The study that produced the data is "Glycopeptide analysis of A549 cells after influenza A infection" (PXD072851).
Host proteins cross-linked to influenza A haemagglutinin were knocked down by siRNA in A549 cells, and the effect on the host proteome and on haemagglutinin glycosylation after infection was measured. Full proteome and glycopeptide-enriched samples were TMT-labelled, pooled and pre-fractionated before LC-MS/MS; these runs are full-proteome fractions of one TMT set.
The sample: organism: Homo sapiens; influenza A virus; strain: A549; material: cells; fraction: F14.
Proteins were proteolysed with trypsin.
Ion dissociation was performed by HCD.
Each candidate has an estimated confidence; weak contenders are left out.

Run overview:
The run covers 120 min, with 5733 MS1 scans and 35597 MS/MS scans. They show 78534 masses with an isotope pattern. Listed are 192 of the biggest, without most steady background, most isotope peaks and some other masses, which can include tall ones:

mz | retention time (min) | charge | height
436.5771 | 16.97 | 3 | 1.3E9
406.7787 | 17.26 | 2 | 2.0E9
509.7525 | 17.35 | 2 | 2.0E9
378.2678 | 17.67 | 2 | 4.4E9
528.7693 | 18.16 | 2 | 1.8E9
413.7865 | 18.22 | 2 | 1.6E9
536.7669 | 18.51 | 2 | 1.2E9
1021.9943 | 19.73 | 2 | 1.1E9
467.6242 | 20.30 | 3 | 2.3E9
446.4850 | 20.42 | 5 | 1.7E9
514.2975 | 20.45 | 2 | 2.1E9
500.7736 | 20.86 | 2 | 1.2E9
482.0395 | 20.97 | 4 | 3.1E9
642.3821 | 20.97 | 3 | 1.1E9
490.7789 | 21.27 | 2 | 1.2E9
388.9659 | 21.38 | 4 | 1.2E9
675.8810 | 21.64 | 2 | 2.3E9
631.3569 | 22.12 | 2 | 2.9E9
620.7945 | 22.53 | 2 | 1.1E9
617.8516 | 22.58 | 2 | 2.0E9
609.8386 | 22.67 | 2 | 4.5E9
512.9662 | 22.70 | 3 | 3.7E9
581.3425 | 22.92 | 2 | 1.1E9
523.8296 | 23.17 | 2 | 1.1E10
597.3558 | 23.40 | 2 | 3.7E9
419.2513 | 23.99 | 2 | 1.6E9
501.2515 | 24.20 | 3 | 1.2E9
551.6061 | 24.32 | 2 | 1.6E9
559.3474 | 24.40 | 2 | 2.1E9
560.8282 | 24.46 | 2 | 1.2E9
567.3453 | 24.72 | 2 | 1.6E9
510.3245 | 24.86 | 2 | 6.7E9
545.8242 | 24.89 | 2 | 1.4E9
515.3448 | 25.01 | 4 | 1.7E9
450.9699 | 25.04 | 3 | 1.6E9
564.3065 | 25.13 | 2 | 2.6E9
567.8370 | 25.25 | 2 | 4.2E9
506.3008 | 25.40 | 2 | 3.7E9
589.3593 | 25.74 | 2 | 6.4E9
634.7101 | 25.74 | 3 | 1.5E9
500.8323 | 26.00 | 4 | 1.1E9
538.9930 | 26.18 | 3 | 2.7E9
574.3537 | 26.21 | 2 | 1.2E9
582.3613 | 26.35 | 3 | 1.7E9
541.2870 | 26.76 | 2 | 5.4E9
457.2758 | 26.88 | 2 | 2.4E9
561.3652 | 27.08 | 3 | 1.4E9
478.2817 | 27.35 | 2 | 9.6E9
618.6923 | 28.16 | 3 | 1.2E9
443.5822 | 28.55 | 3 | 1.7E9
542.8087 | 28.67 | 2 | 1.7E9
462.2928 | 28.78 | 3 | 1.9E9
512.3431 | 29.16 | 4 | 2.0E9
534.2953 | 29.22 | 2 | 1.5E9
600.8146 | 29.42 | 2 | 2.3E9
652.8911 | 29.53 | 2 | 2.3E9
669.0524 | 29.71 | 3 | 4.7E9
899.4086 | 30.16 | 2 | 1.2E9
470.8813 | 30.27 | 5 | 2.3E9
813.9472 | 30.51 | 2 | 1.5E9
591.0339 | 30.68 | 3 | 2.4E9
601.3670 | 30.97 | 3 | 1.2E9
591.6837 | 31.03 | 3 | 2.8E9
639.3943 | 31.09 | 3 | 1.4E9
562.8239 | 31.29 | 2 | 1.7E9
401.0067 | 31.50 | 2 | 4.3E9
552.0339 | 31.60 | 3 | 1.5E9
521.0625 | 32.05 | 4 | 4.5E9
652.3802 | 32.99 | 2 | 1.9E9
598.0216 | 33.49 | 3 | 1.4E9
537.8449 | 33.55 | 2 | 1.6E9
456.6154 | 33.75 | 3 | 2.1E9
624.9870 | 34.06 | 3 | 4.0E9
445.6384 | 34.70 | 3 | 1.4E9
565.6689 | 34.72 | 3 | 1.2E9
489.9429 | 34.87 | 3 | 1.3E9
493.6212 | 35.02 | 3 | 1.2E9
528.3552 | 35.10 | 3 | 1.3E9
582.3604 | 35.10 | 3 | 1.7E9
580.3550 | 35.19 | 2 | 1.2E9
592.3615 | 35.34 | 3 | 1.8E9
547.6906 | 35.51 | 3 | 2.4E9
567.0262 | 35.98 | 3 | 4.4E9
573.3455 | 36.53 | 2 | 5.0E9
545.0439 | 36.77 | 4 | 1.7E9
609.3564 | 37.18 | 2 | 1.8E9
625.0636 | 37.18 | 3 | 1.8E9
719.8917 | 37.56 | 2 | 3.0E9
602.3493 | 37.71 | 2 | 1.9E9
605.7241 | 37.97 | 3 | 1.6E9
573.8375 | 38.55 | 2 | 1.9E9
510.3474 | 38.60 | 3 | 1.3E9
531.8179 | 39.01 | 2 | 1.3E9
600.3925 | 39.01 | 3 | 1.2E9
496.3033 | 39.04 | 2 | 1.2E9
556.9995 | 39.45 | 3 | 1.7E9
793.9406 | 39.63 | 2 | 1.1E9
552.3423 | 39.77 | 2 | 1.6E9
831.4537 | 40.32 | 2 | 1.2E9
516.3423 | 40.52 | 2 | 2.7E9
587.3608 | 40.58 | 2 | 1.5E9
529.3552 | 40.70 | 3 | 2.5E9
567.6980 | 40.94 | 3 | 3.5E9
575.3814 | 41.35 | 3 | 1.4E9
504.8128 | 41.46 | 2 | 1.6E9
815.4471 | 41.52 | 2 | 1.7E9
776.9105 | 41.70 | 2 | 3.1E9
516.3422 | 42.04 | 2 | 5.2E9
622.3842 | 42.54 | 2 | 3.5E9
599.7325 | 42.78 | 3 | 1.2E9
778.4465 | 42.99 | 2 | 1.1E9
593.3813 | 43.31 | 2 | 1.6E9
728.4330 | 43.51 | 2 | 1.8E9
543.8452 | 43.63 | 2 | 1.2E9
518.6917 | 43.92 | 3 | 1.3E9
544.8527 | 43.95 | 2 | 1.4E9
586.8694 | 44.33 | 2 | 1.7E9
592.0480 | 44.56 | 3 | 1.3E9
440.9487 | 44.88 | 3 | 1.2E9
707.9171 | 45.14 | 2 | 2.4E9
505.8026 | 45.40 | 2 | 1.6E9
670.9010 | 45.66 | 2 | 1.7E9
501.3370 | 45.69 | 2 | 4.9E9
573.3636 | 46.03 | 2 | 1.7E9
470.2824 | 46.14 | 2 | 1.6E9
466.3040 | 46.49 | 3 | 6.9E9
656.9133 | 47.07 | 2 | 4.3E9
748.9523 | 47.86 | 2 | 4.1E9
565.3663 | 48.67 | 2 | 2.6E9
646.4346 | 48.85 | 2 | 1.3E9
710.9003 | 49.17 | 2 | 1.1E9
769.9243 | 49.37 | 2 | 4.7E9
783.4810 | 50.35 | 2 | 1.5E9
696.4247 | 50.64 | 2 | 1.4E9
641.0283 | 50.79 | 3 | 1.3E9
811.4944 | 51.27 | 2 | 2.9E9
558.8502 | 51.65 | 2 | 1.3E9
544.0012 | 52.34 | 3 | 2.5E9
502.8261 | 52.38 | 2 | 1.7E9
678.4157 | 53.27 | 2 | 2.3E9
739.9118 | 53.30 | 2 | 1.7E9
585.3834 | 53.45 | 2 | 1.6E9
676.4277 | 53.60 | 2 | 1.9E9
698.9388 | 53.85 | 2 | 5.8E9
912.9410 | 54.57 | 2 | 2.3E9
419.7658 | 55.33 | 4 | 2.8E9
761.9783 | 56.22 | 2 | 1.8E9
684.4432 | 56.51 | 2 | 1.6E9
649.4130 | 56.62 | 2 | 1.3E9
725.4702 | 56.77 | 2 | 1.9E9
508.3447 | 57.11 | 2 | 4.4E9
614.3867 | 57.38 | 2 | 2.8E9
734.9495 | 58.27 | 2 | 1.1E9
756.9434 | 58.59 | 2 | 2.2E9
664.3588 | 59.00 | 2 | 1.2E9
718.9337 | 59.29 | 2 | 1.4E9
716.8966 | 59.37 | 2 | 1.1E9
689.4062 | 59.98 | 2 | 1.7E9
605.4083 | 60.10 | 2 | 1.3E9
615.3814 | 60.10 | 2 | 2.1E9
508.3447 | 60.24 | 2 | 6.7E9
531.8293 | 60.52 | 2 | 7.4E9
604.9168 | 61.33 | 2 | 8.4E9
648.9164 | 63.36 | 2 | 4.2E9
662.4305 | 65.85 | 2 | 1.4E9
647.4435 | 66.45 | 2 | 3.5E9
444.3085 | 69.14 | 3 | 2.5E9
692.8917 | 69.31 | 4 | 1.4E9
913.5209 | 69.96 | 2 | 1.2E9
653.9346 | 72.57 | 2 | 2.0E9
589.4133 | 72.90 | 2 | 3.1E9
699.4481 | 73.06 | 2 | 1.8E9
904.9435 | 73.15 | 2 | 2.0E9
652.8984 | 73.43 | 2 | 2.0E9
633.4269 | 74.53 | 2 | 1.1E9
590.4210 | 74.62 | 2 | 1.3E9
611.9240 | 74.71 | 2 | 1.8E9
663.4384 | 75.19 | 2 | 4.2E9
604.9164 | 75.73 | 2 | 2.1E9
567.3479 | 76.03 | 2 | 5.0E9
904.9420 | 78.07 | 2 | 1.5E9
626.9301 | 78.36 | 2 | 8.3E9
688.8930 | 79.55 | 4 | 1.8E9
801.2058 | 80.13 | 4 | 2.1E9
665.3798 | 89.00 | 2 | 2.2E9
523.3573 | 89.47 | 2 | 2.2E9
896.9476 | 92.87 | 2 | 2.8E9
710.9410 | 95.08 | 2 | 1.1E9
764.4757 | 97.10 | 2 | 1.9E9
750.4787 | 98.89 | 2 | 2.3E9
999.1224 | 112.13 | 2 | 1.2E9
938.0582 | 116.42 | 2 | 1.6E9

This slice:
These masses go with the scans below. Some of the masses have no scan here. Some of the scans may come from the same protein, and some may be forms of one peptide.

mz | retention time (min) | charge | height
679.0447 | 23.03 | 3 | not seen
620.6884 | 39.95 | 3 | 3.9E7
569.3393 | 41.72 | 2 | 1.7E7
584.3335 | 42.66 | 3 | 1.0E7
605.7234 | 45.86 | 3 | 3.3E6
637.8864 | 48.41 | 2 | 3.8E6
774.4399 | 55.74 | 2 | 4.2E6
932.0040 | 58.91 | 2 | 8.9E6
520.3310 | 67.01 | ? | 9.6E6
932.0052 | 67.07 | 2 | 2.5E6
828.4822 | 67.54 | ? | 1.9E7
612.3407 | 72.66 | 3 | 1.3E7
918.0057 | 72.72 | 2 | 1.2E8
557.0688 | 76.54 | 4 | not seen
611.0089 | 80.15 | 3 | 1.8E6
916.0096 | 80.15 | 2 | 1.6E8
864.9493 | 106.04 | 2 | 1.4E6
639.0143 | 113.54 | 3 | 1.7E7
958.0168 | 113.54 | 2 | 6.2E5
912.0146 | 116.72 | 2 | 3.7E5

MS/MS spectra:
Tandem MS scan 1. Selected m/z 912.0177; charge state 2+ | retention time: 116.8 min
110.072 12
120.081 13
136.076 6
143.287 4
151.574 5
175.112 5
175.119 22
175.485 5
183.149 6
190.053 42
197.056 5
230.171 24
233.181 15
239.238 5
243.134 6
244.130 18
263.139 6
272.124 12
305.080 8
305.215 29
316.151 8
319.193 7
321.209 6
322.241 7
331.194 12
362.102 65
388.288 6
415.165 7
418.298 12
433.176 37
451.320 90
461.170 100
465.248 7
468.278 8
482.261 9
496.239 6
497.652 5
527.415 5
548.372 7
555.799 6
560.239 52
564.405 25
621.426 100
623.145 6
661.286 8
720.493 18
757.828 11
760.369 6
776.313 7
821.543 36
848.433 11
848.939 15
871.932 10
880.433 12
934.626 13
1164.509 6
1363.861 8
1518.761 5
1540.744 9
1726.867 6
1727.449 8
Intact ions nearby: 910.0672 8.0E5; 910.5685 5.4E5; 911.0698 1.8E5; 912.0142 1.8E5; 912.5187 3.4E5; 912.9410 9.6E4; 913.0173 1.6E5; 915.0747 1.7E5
Fragment annotation: y1 at 451.320, y2 at 564.405, y3 at 621.426, y4 at 720.493, y5 at 821.543, y6 at 934.626, b1 at 190.053, b2 at 305.080, b3 at 362.102, b4 at 461.170, b5 at 560.239, b6 at 661.286, b7 at 776.313, b5-64 at 496.239, a4 at 433.176, int DGV at 272.124, int VTD at 316.151, whole tag at 305.215
Best hit: [Acetyl]-M[Oxidation]DGVVTDLITVGLK[TMTpro]
Confidence: 90%

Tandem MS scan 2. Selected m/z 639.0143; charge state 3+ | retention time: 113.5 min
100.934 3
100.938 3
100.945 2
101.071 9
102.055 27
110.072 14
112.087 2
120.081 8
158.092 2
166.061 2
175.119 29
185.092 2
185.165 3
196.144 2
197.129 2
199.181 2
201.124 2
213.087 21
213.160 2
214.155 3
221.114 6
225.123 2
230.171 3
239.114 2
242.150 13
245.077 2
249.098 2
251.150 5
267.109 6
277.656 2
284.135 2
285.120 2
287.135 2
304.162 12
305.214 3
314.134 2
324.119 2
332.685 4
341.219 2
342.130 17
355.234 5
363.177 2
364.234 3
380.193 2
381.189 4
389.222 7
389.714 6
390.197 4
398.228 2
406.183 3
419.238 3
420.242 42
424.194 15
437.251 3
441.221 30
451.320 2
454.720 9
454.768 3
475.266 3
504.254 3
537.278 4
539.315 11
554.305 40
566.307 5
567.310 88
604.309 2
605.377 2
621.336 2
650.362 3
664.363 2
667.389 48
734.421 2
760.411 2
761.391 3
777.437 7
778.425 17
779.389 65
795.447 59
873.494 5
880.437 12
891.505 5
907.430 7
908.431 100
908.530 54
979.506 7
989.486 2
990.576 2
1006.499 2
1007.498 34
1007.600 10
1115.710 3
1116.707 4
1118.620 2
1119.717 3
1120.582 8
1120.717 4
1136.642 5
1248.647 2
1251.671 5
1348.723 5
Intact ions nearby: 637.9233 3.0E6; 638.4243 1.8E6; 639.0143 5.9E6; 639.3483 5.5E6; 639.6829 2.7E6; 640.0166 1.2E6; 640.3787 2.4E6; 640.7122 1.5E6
Fragment annotation: y1 at 175.119, y2 at 304.162, y3 at 441.221, y3^2 at 221.114, y4 at 554.305, y4^2 at 277.656, y5 at 667.389, y6 at 795.447, y6^2 at 398.228, y7 at 908.530, y7^2 at 454.768, y8 at 1007.600, y9 at 1136.642, y10 at 1251.671, y11 at 1348.723, b1 at 420.242, b2 at 567.310, b3 at 664.363, b4 at 779.389, b5 at 908.431, b6 at 1007.498, b7 at 1120.582, b8 at 1248.647, y1-17 at 158.092, y2-17 at 287.135, y3-17 at 424.194, y4-17 at 537.278, y5-17 at 650.362, y6-18 at 777.437, y6-17 at 778.425, y6-18^2 at 389.222, y6-17^2 at 389.714, y7-17 at 891.505, y8-17 at 990.576, b6-18 at 989.486, a2 at 539.315, a5 at 880.437, a6 at 979.506, int PD-28 at 185.092, int VL-28 at 185.165, int PD at 213.087, int VL at 213.160, int LQ-28 at 214.155, int HE-28 at 239.114, int LQ at 242.150, int DE at 245.077, int HE-18 at 249.098, int IH at 251.150, int HE at 267.109, int PDE-18 at 324.119, int VLQ at 341.219, int PDE at 342.130, int LQL at 355.234, int LIH at 364.234, int IHE at 380.193, imm. Q at 101.071, imm. E at 102.055, imm. H at 110.072, imm. R-17 at 112.087, imm. F at 120.081, whole tag at 305.214
Best hit: [TMTpro]-DFPDEVLQLIHER
Confidence: 99%

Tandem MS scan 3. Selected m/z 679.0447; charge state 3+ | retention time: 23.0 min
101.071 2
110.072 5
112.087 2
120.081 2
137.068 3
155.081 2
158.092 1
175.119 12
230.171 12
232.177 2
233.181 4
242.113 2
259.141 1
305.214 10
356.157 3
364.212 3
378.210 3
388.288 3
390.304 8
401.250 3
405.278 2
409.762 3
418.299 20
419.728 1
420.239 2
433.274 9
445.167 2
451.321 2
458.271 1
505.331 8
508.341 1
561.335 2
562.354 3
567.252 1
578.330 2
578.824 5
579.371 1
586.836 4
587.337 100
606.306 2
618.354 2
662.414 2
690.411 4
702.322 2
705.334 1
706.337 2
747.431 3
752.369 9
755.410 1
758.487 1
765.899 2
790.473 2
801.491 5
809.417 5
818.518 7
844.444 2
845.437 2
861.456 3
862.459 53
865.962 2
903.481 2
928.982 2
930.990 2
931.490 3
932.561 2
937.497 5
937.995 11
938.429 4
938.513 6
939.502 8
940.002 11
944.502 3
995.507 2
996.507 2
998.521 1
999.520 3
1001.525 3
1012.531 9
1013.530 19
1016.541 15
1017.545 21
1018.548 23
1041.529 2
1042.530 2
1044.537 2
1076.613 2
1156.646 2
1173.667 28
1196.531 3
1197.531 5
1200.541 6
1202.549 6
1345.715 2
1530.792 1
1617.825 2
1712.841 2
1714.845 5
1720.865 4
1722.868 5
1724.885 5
Fragment annotation: y1 at 175.119, y4 at 818.518, y4^2 at 409.762, y5 at 932.561, y7 at 1076.613, y8 at 1173.667, y8^2 at 587.337, y10 at 1345.715, y12 at 1530.792, y12^2 at 765.899, y13 at 1617.825, y13^2 at 809.417, b1 at 418.299, b2 at 505.331, b3 at 562.354, b4 at 690.411, b5 at 747.431, b6 at 862.459, b8 at 1016.541, y1-17 at 158.092, y4-17 at 801.491, y4-17^2 at 401.250, y5-17^2 at 458.271, y8-17 at 1156.646, y8-18^2 at 578.330, y8-17^2 at 578.824, b6-18 at 844.444, b6-17 at 845.437, b8-18 at 998.521, a1 at 390.304, a4 at 662.414, int PG at 155.081, int PGS at 242.113, int PGSN at 356.157, int PGSNPN at 567.252, imm. Q at 101.071, imm. R-17 at 112.087, whole tag at 305.214
Best hit: [TMTpro]-LSGQGDPGSNPNK[TMTpro]R
Confidence: 99%

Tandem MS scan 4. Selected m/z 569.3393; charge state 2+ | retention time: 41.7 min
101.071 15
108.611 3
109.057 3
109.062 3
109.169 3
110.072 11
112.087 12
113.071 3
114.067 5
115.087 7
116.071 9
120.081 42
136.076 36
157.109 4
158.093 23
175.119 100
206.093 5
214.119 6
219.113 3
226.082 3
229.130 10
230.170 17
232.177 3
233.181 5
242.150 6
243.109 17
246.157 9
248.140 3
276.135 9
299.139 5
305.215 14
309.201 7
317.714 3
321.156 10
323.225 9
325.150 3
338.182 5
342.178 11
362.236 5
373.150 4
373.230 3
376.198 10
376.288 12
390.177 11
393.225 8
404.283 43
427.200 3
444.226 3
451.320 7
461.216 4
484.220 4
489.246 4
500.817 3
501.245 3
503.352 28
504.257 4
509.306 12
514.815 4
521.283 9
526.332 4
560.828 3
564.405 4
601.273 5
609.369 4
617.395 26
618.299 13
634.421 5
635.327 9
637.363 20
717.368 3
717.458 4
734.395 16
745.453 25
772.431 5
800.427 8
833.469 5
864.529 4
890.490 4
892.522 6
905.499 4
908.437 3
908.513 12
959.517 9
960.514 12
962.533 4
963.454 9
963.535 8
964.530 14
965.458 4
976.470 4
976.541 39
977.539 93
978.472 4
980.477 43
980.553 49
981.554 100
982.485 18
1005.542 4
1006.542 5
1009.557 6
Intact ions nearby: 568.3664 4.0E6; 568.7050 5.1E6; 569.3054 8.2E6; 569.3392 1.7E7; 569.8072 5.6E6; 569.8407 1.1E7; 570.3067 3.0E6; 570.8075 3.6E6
Fragment annotation: y1 at 175.119, y2 at 246.157, y3 at 393.225, y4 at 521.283, y5 at 635.327, y6 at 734.395, b1 at 404.283, b2 at 503.352, b3 at 617.395, b4 at 745.453, b5 at 892.522, y1-18 at 157.109, y1-17 at 158.093, y2-17 at 229.130, y3-17 at 376.198, y4-17 at 504.257, y5-17 at 618.299, y6-17 at 717.368, a1 at 376.288, a4 at 717.458, a5 at 864.529, precursor-17^2 at 560.828, int VNQ at 342.178, int NQF at 390.177, int NQFA at 461.216, int VNQF at 489.246, imm. Q at 101.071, imm. R-17 at 112.087, imm. F at 120.081, whole tag at 305.215
Best hit: [TMTpro]-VVNQFAR
Confidence: 99%

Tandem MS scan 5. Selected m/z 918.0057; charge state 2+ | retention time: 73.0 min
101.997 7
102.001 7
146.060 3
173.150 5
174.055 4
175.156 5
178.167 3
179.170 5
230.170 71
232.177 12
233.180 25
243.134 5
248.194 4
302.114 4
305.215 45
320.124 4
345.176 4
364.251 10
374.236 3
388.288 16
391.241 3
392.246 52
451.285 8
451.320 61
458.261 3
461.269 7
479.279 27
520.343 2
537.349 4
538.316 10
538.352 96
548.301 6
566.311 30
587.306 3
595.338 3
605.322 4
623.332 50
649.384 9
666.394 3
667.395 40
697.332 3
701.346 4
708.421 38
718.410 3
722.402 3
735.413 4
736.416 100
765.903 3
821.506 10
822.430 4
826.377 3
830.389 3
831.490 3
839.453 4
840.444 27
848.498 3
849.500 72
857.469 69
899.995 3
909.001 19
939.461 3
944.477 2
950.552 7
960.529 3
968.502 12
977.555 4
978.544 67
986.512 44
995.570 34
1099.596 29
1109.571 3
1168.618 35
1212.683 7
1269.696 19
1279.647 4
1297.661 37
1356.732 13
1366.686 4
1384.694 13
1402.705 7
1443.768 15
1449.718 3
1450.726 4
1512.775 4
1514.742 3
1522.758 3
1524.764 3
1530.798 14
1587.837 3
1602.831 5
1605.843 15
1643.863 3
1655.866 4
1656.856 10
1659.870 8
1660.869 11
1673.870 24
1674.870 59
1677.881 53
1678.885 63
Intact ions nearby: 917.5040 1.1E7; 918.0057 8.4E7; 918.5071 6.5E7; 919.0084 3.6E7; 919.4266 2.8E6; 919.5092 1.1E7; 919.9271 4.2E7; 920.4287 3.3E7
Fragment annotation: y1 at 451.320, y2 at 538.352, y3 at 667.395, y4 at 857.469, y5 at 986.512, y6 at 1099.596, y7 at 1212.683, y8 at 1269.696, y9 at 1356.732, y10 at 1443.768, b1 at 392.246, b2 at 479.279, b3 at 566.311, b4 at 623.332, b5 at 736.416, b6 at 849.500, b7 at 978.544, b8 at 1168.618, b9 at 1297.661, b10 at 1384.694, y2-18 at 520.343, y3-18 at 649.384, y4-18 at 839.453, y4-17 at 840.444, y5-18 at 968.502, b2-18 at 461.269, b3-18 at 548.301, b4-18 at 605.322, b5-18 at 718.410, b6-18 at 831.490, b7-18 at 960.529, b9-18 at 1279.647, b10-18 at 1366.686, a1 at 364.251, a2 at 451.285, a3 at 538.316, a4 at 595.338, a5 at 708.421, a6 at 821.506, a7 at 950.552, precursor-18^2 at 909.001, int LE at 243.134, int EW[Trp->Kynurenin]-18 at 302.114, int EW[Trp->Kynurenin] at 320.124, int SSGL at 345.176, whole tag at 305.215
Best hit: [TMTpro]-SSSGLLEW[Trp->Kynurenin]ESK[TMTpro]
Confidence: 90%

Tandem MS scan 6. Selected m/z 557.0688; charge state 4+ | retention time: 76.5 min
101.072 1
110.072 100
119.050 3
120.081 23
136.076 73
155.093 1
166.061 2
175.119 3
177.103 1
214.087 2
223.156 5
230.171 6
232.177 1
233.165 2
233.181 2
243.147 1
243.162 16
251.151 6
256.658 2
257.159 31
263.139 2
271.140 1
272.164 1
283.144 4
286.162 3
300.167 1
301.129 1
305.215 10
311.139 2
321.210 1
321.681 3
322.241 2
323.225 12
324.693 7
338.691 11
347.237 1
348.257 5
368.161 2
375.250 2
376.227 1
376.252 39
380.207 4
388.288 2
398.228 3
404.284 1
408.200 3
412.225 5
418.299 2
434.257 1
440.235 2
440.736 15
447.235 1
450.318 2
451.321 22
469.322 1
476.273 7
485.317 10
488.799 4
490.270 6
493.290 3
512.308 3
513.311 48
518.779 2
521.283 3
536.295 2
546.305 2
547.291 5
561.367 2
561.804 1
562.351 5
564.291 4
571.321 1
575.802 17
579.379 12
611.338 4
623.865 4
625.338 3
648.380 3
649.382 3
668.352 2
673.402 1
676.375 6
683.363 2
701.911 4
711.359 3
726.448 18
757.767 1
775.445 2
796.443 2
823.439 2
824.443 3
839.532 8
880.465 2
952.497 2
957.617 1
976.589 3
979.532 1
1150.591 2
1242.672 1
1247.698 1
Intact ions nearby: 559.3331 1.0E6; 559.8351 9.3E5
Fragment annotation: y1 at 451.321, y2 at 579.379, y3 at 726.448, y4 at 839.532, y5 at 976.589, y5^2 at 488.799, y9^2 at 623.865, y10^2 at 673.402, y11^2 at 701.911, y12^2 at 775.445, b1 at 376.252, b2 at 513.311, b2^2 at 257.159, b3 at 676.375, b3^2 at 338.691, b4 at 823.439, b4^2 at 412.225, b5 at 880.465, b5^2 at 440.736, b6 at 979.532, b6^2 at 490.270, b7^2 at 518.779, b8^2 at 547.291, b9 at 1150.591, b9^2 at 575.802, b10^2 at 625.338, y2-18 at 561.367, y2-17 at 562.351, a1 at 348.257, a2 at 485.317, a3 at 648.380, int HL-28 at 223.156, int HL at 251.151, int GVGG at 271.140, int YF-28 at 283.144, int HY at 301.129, int YF at 311.139, int YFG at 368.161, imm. Q at 101.072, imm. H at 110.072, imm. F at 120.081, imm. Y at 136.076, whole tag at 305.215
Best hit: [TMTpro]-AHYFGVGGGVHLFQK[TMTpro]
Confidence: 99%

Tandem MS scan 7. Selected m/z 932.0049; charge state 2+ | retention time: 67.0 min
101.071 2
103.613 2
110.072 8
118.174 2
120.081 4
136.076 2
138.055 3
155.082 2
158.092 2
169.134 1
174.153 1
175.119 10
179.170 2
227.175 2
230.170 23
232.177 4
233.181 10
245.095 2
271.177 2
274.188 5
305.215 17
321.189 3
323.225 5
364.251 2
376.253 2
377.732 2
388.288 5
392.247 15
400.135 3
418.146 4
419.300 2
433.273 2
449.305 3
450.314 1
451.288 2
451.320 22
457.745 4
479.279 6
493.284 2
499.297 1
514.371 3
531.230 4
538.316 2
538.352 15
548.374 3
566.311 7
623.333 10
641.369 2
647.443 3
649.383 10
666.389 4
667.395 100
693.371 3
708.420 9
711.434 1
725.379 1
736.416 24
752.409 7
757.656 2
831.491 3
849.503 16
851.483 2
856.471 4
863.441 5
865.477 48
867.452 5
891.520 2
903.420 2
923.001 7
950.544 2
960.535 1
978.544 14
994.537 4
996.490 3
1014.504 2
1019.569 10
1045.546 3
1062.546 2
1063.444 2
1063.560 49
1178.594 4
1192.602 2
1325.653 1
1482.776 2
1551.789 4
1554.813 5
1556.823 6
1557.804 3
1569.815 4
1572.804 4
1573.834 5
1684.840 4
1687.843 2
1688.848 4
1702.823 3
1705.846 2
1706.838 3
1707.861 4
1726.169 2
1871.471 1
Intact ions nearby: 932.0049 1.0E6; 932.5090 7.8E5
Against scan 5, this peptide measures about 28.00 Da heavier. The peaks in common include that scan's b3, b4, b5, b6, b7, y1, y2 and y3. Moved by the same mass: scan 5's b9 to 1325.653, y5 to 1014.504.
Fragment annotation: y1 at 451.320, y2 at 538.352, y3 at 667.395, y5 at 1014.504, b1 at 392.247, b2 at 479.279, b3 at 566.311, b4 at 623.333, b5 at 736.416, b6 at 849.503, b7 at 978.544, b9 at 1325.653, y3-18 at 649.383, y4-18 at 867.452, y5-18 at 996.490, b6-18 at 831.491, b7-18 at 960.535, b8-18 at 1178.594, a1 at 364.251, a2 at 451.288, a3 at 538.316, a5 at 708.420, a7 at 950.544, precursor-18^2 at 923.001, int LL at 227.175, whole tag at 305.215
Best hit: [TMTpro]-SSSGLLEW[Dioxidation]ESK[TMTpro]
Confidence: 90%

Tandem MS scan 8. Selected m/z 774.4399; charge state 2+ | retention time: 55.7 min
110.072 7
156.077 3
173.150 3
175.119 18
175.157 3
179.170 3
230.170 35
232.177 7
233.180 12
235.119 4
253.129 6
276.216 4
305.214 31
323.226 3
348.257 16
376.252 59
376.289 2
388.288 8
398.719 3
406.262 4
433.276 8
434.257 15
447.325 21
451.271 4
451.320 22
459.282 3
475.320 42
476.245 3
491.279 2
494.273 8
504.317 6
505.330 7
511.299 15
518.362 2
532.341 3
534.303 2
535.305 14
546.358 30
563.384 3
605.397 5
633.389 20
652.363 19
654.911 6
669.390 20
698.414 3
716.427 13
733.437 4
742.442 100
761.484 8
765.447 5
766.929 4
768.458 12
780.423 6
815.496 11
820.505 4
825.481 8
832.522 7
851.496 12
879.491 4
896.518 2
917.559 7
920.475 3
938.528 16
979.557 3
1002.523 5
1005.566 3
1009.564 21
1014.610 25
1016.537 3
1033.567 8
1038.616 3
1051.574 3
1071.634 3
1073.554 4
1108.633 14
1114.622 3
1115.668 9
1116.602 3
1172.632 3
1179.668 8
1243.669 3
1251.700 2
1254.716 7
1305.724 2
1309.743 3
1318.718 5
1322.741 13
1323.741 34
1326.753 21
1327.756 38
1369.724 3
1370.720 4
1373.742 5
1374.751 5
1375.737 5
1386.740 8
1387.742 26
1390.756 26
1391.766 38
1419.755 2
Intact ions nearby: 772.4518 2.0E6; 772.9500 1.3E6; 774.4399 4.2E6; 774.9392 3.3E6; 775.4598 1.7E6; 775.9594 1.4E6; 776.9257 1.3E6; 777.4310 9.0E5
Fragment annotation: y1 at 451.320, y2 at 669.390, y3 at 768.458, y5 at 1002.523, y6 at 1073.554, y7 at 1172.632, b1 at 376.252, b2 at 475.320, b3 at 546.358, b4 at 633.389, b5 at 780.423, b6 at 879.491, y2-17 at 652.363, y5-64 at 938.528, y6-64 at 1009.564, y7-64 at 1108.633, b5-64 at 716.427, b6-64 at 815.496, b7-64 at 1033.567, a1 at 348.257, a2 at 447.325, a3 at 518.362, a4 at 605.397, a6 at 851.496, precursor-64^2 at 742.442, whole tag at 305.214
Best hit: [TMTpro]-AVASM[Oxidation]VW[Dioxidation]K[TMTpro]
Confidence: 90%

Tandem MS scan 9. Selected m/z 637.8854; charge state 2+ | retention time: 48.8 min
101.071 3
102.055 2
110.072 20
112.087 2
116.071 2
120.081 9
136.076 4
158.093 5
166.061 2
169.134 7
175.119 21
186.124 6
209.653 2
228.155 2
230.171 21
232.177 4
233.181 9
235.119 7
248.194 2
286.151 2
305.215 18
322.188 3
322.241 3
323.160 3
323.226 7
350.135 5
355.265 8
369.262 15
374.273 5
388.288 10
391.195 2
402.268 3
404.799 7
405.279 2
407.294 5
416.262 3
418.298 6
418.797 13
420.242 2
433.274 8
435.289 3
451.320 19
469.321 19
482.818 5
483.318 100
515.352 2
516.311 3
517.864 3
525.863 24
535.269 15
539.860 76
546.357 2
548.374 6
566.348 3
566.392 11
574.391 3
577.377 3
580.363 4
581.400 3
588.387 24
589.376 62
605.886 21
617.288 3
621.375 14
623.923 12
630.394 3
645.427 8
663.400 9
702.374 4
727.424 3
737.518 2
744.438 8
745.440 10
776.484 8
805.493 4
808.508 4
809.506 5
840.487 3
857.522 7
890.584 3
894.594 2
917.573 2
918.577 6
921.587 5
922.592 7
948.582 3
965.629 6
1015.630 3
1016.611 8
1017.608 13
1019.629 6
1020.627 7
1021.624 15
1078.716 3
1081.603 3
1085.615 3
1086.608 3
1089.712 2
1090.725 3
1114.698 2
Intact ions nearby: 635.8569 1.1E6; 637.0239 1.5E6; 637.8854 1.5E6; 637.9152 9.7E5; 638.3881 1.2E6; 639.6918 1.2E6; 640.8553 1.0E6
Fragment annotation: -
Best hit: no peptide assigned

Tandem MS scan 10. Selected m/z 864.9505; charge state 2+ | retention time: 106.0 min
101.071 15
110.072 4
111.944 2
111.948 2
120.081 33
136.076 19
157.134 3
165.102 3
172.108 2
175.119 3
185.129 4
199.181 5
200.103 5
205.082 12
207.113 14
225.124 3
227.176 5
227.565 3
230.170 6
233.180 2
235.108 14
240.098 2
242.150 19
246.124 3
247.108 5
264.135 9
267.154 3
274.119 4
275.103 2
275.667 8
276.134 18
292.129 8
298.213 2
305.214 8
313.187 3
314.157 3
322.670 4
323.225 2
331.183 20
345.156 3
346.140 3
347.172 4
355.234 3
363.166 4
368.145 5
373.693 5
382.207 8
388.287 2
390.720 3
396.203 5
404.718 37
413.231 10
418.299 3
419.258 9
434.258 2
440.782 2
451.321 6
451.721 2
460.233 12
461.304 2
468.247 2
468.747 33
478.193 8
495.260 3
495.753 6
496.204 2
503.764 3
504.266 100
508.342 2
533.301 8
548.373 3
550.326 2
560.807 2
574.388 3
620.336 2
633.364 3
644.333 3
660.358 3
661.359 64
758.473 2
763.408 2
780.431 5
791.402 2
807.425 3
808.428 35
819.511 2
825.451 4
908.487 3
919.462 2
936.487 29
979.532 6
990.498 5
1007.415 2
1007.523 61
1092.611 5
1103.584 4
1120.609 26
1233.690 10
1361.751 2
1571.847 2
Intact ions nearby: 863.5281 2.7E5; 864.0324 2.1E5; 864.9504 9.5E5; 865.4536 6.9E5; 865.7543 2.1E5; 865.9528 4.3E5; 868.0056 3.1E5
Fragment annotation: y2 at 205.082, y3 at 368.145, y4 at 496.204, b1 at 419.258, b2 at 533.301, b3 at 661.359, b4 at 808.428, b5 at 936.487, b6 at 1007.523, b7 at 1120.609, b8 at 1233.690, b9 at 1361.751, y4-18 at 478.193, b3-17 at 644.333, b4-17 at 791.402, b5-17 at 919.462, b6-17 at 990.498, b7-17 at 1103.584, a3 at 633.364, a4 at 780.431, a5 at 908.487, a6 at 979.532, a7 at 1092.611, int ALL at 298.213, int QAL at 313.187, int FQA at 347.172, int LLQ at 355.234, int QYA at 363.166, imm. Q at 101.071, imm. F at 120.081, imm. Y at 136.076, whole tag at 305.214
Best hit: [TMTpro]-NNQFQALLQYAD
Confidence: 99%

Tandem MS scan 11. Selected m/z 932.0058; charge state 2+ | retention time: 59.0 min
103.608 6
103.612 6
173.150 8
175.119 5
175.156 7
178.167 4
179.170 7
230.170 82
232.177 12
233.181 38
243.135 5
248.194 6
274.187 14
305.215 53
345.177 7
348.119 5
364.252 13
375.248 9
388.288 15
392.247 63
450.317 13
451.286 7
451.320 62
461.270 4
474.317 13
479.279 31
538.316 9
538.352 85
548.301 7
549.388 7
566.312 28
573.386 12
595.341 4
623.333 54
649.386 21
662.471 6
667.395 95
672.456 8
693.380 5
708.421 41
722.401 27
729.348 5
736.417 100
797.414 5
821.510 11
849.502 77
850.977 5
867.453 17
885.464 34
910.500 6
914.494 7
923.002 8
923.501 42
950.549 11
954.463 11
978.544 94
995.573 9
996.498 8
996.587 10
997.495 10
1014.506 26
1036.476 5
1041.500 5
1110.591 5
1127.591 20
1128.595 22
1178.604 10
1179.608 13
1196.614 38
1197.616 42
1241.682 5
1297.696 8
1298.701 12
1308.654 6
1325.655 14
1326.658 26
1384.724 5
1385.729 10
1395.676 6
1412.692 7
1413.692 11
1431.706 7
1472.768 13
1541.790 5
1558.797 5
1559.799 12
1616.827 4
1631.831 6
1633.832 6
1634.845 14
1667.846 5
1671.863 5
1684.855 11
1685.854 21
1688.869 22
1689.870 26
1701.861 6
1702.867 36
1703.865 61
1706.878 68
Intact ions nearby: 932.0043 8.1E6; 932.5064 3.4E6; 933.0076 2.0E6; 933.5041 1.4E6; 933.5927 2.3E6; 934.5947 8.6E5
Same precursor as scan 7, but 8 min earlier. Shared peaks include scan 7's b5, b6, b7, b9, y1, y2, y3 and y5.
Fragment annotation: y1 at 451.320, y2 at 538.352, y3 at 667.395, y4 at 885.464, y5 at 1014.506, y6 at 1127.591, y8 at 1297.696, y9 at 1384.724, b1 at 392.247, b2 at 479.279, b3 at 566.312, b4 at 623.333, b5 at 736.417, b6 at 849.502, b7 at 978.544, b8 at 1196.614, b9 at 1325.655, b10 at 1412.692, y3-18 at 649.386, y4-18 at 867.453, y5-18 at 996.498, b2-18 at 461.270, b3-18 at 548.301, b8-18 at 1178.604, a1 at 364.252, a2 at 451.286, a3 at 538.316, a4 at 595.341, a5 at 708.421, a6 at 821.510, a7 at 950.549, precursor-18^2 at 923.002, int LE at 243.135, int SSGL at 345.177, int EW[Dioxidation] at 348.119, whole tag at 305.215, y5-18 M+1 at 997.495, y6 M+1 at 1128.595, b8-18 M+1 at 1179.608, b8 M+1 at 1197.616, y8 M+1 at 1298.701, b10 M+1 at 1413.692
Best hit: [TMTpro]-SSSGLLEW[Dioxidation]ESK[TMTpro]
Confidence: 90%

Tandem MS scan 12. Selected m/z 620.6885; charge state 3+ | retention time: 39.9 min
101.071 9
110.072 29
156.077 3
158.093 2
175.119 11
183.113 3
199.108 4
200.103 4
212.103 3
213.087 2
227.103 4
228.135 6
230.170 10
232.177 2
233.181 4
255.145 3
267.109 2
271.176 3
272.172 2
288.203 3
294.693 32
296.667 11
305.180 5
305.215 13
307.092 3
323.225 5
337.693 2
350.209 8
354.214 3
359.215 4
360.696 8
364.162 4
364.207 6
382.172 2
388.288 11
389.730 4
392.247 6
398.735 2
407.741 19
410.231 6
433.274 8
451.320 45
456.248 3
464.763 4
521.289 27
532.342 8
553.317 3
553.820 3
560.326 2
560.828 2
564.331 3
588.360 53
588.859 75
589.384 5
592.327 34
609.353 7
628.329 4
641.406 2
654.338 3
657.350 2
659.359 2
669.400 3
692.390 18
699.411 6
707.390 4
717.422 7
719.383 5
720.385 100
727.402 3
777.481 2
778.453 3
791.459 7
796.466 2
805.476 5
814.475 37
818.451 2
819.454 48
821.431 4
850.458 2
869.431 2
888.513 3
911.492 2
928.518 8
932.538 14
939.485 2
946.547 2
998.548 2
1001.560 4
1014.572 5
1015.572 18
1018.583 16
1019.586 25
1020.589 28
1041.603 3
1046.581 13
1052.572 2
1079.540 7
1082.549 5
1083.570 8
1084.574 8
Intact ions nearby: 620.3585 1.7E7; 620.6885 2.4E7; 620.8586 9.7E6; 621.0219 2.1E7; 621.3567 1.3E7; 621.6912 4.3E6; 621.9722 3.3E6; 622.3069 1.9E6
Fragment annotation: y1 at 451.320, y2^2 at 294.693, y3 at 717.422, y3^2 at 359.215, y4 at 814.475, y4^2 at 407.741, y5 at 928.518, y5^2 at 464.763, y6 at 1041.603, b1 at 392.247, b2 at 521.289, b3 at 592.327, b4 at 720.385, b5 at 819.454, b6 at 932.538, b7 at 1046.581, y3-18 at 699.411, y3-18^2 at 350.209, y4-18 at 796.466, y4-18^2 at 398.735, y5-17 at 911.492, y5-17^2 at 456.248, a3 at 564.331, a4 at 692.390, a5 at 791.459, a7 at 1018.583, int PE-28 at 199.108, int AQ at 200.103, int NP at 212.103, int PE at 227.103, int QV at 228.135, int EH at 267.109, int PEH at 364.162, imm. Q at 101.071, imm. H at 110.072, whole tag at 305.215
Best hit: [TMTpro]-SEAQVLNPEHK[TMTpro]
Confidence: 99%

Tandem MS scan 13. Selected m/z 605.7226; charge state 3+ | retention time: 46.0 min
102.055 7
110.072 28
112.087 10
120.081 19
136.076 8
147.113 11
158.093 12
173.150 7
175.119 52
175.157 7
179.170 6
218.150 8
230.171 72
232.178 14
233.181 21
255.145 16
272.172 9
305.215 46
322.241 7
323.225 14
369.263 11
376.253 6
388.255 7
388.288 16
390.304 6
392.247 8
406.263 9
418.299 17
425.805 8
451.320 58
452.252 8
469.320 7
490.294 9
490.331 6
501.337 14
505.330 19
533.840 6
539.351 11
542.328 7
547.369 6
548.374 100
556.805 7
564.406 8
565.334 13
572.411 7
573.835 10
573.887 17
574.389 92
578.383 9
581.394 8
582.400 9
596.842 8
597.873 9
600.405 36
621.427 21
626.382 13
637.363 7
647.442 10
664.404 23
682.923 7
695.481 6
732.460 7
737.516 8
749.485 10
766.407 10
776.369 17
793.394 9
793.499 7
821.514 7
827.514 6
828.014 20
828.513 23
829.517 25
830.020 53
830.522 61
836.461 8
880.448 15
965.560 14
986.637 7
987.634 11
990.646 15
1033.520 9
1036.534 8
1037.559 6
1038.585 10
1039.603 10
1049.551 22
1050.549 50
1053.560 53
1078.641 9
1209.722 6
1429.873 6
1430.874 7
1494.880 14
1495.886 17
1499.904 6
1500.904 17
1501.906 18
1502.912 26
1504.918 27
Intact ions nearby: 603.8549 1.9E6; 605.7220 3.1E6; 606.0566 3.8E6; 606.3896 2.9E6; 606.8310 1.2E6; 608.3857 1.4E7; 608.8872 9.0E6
Fragment annotation: y1 at 451.320, y2 at 564.406, y3 at 621.427, y4 at 749.485, y6 at 965.560, y7 at 1078.641, b1 at 737.516, b1^2 at 369.263, b2^2 at 425.805, b3^2 at 469.320, b4^2 at 533.840, b5^2 at 597.873, b6^2 at 626.382, b7^2 at 682.923, y4-17 at 732.460, imm. E at 102.055, whole tag at 305.215
Best hit: [TMTpro]-K[TMTpro]LSEQGLK[TMTpro]
Confidence: 90%

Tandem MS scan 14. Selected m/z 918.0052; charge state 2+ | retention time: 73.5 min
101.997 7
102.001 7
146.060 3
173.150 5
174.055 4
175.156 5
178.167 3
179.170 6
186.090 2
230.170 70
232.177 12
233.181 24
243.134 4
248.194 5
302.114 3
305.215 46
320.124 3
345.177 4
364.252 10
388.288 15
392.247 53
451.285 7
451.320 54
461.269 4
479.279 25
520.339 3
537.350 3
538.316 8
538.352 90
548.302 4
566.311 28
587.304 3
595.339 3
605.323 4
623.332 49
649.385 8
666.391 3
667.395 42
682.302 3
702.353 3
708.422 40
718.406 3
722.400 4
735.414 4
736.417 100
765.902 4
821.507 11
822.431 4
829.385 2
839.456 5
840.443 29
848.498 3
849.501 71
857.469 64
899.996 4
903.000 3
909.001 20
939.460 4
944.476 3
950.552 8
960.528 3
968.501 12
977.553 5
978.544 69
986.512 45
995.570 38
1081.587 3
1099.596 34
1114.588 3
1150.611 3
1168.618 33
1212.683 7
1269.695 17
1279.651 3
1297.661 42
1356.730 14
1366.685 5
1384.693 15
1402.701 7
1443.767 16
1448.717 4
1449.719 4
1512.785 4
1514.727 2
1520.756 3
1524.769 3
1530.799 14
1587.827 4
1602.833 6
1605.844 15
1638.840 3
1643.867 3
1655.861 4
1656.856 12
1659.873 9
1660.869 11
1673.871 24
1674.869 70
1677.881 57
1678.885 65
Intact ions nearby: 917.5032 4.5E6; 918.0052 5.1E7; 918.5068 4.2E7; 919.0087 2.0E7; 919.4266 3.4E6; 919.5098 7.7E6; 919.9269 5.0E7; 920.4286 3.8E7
The same precursor as scan 5. Shared peaks include that scan's y3, y4, y5, y6, y7, y8, y9 and y10.
Fragment annotation: y1 at 451.320, y2 at 538.352, y3 at 667.395, y4 at 857.469, y5 at 986.512, y6 at 1099.596, y7 at 1212.683, y8 at 1269.695, y9 at 1356.730, y10 at 1443.767, b1 at 392.247, b2 at 479.279, b3 at 566.311, b4 at 623.332, b5 at 736.417, b6 at 849.501, b7 at 978.544, b8 at 1168.618, b9 at 1297.661, b10 at 1384.693, y2-18 at 520.339, y3-18 at 649.385, y4-18 at 839.456, y4-17 at 840.443, y5-18 at 968.501, y6-18 at 1081.587, b2-18 at 461.269, b3-18 at 548.302, b4-18 at 605.323, b5-18 at 718.406, b7-18 at 960.528, b8-18 at 1150.611, b9-18 at 1279.651, b10-18 at 1366.685, a1 at 364.252, a2 at 451.285, a3 at 538.316, a4 at 595.339, a5 at 708.422, a6 at 821.507, a7 at 950.552, precursor-18^2 at 909.001, int LE at 243.134, int EW[Trp->Kynurenin]-18 at 302.114, int EW[Trp->Kynurenin] at 320.124, int SSGL at 345.177, whole tag at 305.215
Best hit: [TMTpro]-SSSGLLEW[Trp->Kynurenin]ESK[TMTpro]
Confidence: 90%

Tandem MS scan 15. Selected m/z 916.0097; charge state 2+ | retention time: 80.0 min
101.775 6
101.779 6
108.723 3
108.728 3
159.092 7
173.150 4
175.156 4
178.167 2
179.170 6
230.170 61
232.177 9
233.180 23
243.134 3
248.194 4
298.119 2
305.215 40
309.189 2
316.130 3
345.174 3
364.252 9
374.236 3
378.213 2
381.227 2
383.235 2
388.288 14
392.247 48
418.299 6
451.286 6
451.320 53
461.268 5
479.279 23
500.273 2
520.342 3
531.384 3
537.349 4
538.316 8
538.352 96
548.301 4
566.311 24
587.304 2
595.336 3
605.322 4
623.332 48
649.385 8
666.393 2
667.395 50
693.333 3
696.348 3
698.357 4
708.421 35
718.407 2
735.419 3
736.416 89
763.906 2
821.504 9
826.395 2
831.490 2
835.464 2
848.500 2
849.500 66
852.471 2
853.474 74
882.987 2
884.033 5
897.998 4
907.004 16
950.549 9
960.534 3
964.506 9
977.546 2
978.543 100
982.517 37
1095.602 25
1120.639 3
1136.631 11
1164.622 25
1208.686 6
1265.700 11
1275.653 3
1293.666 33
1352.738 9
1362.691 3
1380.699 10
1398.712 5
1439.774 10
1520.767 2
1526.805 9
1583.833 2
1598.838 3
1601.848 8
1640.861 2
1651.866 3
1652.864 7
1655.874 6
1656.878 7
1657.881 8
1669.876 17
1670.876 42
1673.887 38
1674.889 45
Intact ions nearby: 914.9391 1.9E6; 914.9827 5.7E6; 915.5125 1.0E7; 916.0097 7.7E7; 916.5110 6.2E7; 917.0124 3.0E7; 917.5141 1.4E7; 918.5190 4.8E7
Against scan 14, this peptide measures about 3.99 Da lighter. The peaks in common include scan 14's b3, b4, b5, b6, b7, y1, y2 and y3. Shifted by that mass: scan 14's b8 to 1164.622, b9 to 1293.666, b10 to 1380.699, y4 to 853.474, y5 to 982.517.
Fragment annotation: y1 at 451.320, y2 at 538.352, y3 at 667.395, y4 at 853.474, y5 at 982.517, y6 at 1095.602, y6^2 at 548.301, y7 at 1208.686, y8 at 1265.700, y9 at 1352.738, y10 at 1439.774, b1 at 392.247, b2 at 479.279, b3 at 566.311, b4 at 623.332, b5 at 736.416, b6 at 849.500, b7 at 978.543, b8 at 1164.622, b9 at 1293.666, b10 at 1380.699, y2-18 at 520.342, y3-18 at 649.385, y4-18 at 835.464, y5-18 at 964.506, b2-18 at 461.268, b4-18 at 605.322, b5-18 at 718.407, b6-18 at 831.490, b7-18 at 960.534, b9-18 at 1275.653, b10-18 at 1362.691, a1 at 364.252, a2 at 451.286, a3 at 538.316, a4 at 595.336, a5 at 708.421, a6 at 821.504, a7 at 950.549, a8 at 1136.631, precursor-18^2 at 907.004, int LE at 243.134, int EW-18 at 298.119, int EW at 316.130, int SSGL at 345.174, imm. W at 159.092, whole tag at 305.215
Best hit: [TMTpro]-SSSGLLEWESK[TMTpro]
Confidence: 99%

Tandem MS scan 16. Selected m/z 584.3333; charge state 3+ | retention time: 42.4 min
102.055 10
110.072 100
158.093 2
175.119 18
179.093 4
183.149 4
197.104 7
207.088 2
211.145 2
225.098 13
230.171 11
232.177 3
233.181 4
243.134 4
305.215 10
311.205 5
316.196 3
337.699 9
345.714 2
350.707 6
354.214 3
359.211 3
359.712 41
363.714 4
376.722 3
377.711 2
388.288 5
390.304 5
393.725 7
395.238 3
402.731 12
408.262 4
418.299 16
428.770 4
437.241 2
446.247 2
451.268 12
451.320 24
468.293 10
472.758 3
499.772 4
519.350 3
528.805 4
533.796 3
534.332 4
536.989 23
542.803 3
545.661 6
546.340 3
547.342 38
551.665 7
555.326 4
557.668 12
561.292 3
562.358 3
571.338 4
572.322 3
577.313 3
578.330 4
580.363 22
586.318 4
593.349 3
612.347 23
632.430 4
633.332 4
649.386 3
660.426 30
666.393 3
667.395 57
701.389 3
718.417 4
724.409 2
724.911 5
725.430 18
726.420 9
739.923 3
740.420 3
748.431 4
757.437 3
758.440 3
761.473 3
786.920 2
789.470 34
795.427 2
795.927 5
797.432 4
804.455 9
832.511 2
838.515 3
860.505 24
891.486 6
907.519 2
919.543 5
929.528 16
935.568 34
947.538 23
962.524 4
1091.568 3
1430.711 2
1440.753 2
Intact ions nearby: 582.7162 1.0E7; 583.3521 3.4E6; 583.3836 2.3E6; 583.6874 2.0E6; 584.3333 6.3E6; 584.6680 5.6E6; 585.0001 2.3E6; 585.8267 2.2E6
Fragment annotation: y1 at 451.320, y2 at 580.363, y3 at 667.395, y4 at 804.455, y4^2 at 402.731, y5 at 891.486, y5^2 at 446.247, y6 at 962.524, y7 at 1091.568, b1 at 418.299, b2 at 547.342, b3 at 660.426, b4 at 789.470, b5 at 860.505, b6 at 947.538, b7^2 at 542.803, b8^2 at 586.318, y2-18 at 562.358, y3-18 at 649.386, y4-18^2 at 393.725, y5-18^2 at 437.241, y6-18^2 at 472.758, b6-18 at 929.528, b7-18^2 at 533.796, b8-18^2 at 577.313, a1 at 390.304, a2 at 519.350, a3 at 632.430, a4 at 761.473, a5 at 832.511, a6 at 919.543, precursor-18^3 at 578.330, int SH-28 at 197.104, int SH-18 at 207.088, int SH at 225.098, int EI at 243.134, imm. E at 102.055, imm. H at 110.072, whole tag at 305.215
Best hit: [TMTpro]-LEIEASHSEK[TMTpro]
Confidence: 99%

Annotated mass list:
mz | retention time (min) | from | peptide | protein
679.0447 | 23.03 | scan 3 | [TMTpro]-LSGQGDPGSNPNK[TMTpro]R | HNRNPL
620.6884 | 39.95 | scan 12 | [TMTpro]-SEAQVLNPEHK[TMTpro] | MTUS1
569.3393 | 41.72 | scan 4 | [TMTpro]-VVNQFAR | MIPEP
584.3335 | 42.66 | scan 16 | [TMTpro]-LEIEASHSEK[TMTpro] | MTUS1
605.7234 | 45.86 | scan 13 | [TMTpro]-K[TMTpro]LSEQGLK[TMTpro] | CDK5RAP1 (or a close relative)
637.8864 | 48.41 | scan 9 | unassigned | -
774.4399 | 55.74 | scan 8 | [TMTpro]-AVASM[Oxidation]VW[Dioxidation]K[TMTpro] | MIPEP
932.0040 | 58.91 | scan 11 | [TMTpro]-SSSGLLEW[Dioxidation]ESK[TMTpro] | HNRNPL
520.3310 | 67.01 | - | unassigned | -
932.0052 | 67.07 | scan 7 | [TMTpro]-SSSGLLEW[Dioxidation]ESK[TMTpro] | HNRNPL
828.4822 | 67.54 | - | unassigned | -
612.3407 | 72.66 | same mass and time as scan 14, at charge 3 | [TMTpro]-SSSGLLEW[Trp->Kynurenin]ESK[TMTpro] | HNRNPL
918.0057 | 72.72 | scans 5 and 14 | [TMTpro]-SSSGLLEW[Trp->Kynurenin]ESK[TMTpro] | HNRNPL
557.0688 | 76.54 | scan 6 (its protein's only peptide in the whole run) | [TMTpro]-AHYFGVGGGVHLFQK[TMTpro] | METTL18 (rests on one peptide)
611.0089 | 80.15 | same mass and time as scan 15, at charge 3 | [TMTpro]-SSSGLLEWESK[TMTpro] | HNRNPL
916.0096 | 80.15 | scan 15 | [TMTpro]-SSSGLLEWESK[TMTpro] | HNRNPL
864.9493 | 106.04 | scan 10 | [TMTpro]-NNQFQALLQYAD | PTBP3 (or a close relative)
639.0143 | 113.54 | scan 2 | [TMTpro]-DFPDEVLQLIHER | CDK5RAP1 (or a close relative)
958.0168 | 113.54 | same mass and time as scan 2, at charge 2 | [TMTpro]-DFPDEVLQLIHER | CDK5RAP1 (or a close relative)
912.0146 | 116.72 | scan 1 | [Acetyl]-M[Oxidation]DGVVTDLITVGLK[TMTpro] | PTBP3

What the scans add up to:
- Scans 1 and 10: 2 peptides of Polypyrimidine tract-binding protein 3 (PTBP3, O95758). These scans cover residues 1-14 and 217-228 of its 552 residues. 1 of the peptides could also come from a close relative.
- Scans 2 and 13: 2 peptides of Isoform 2 of Mitochondrial tRNA methylthiotransferase CDK5RAP1 (CDK5RAP1, Q96SZ6-2). These scans cover residues 198-205 and 275-287 of its 497 residues. Each could also come from a close relative.
- Scans 3, 5, 7, 11, 14 and 15: 2 peptides of Heterogeneous nuclear ribonucleoprotein L (HNRNPL, P14866). These scans cover residues 290-303 and 542-552 of its 589 residues.
- Scans 4 and 8: 2 peptides of Mitochondrial intermediate peptidase (MIPEP, Q99797). These scans cover residues 539-545 and 640-647 of its 713 residues.
- Scans 12 and 16: 2 peptides of Microtubule-associated tumor suppressor 1 (MTUS1, Q9ULD2). These scans cover residues 360-370 and 1049-1058 of its 1270 residues.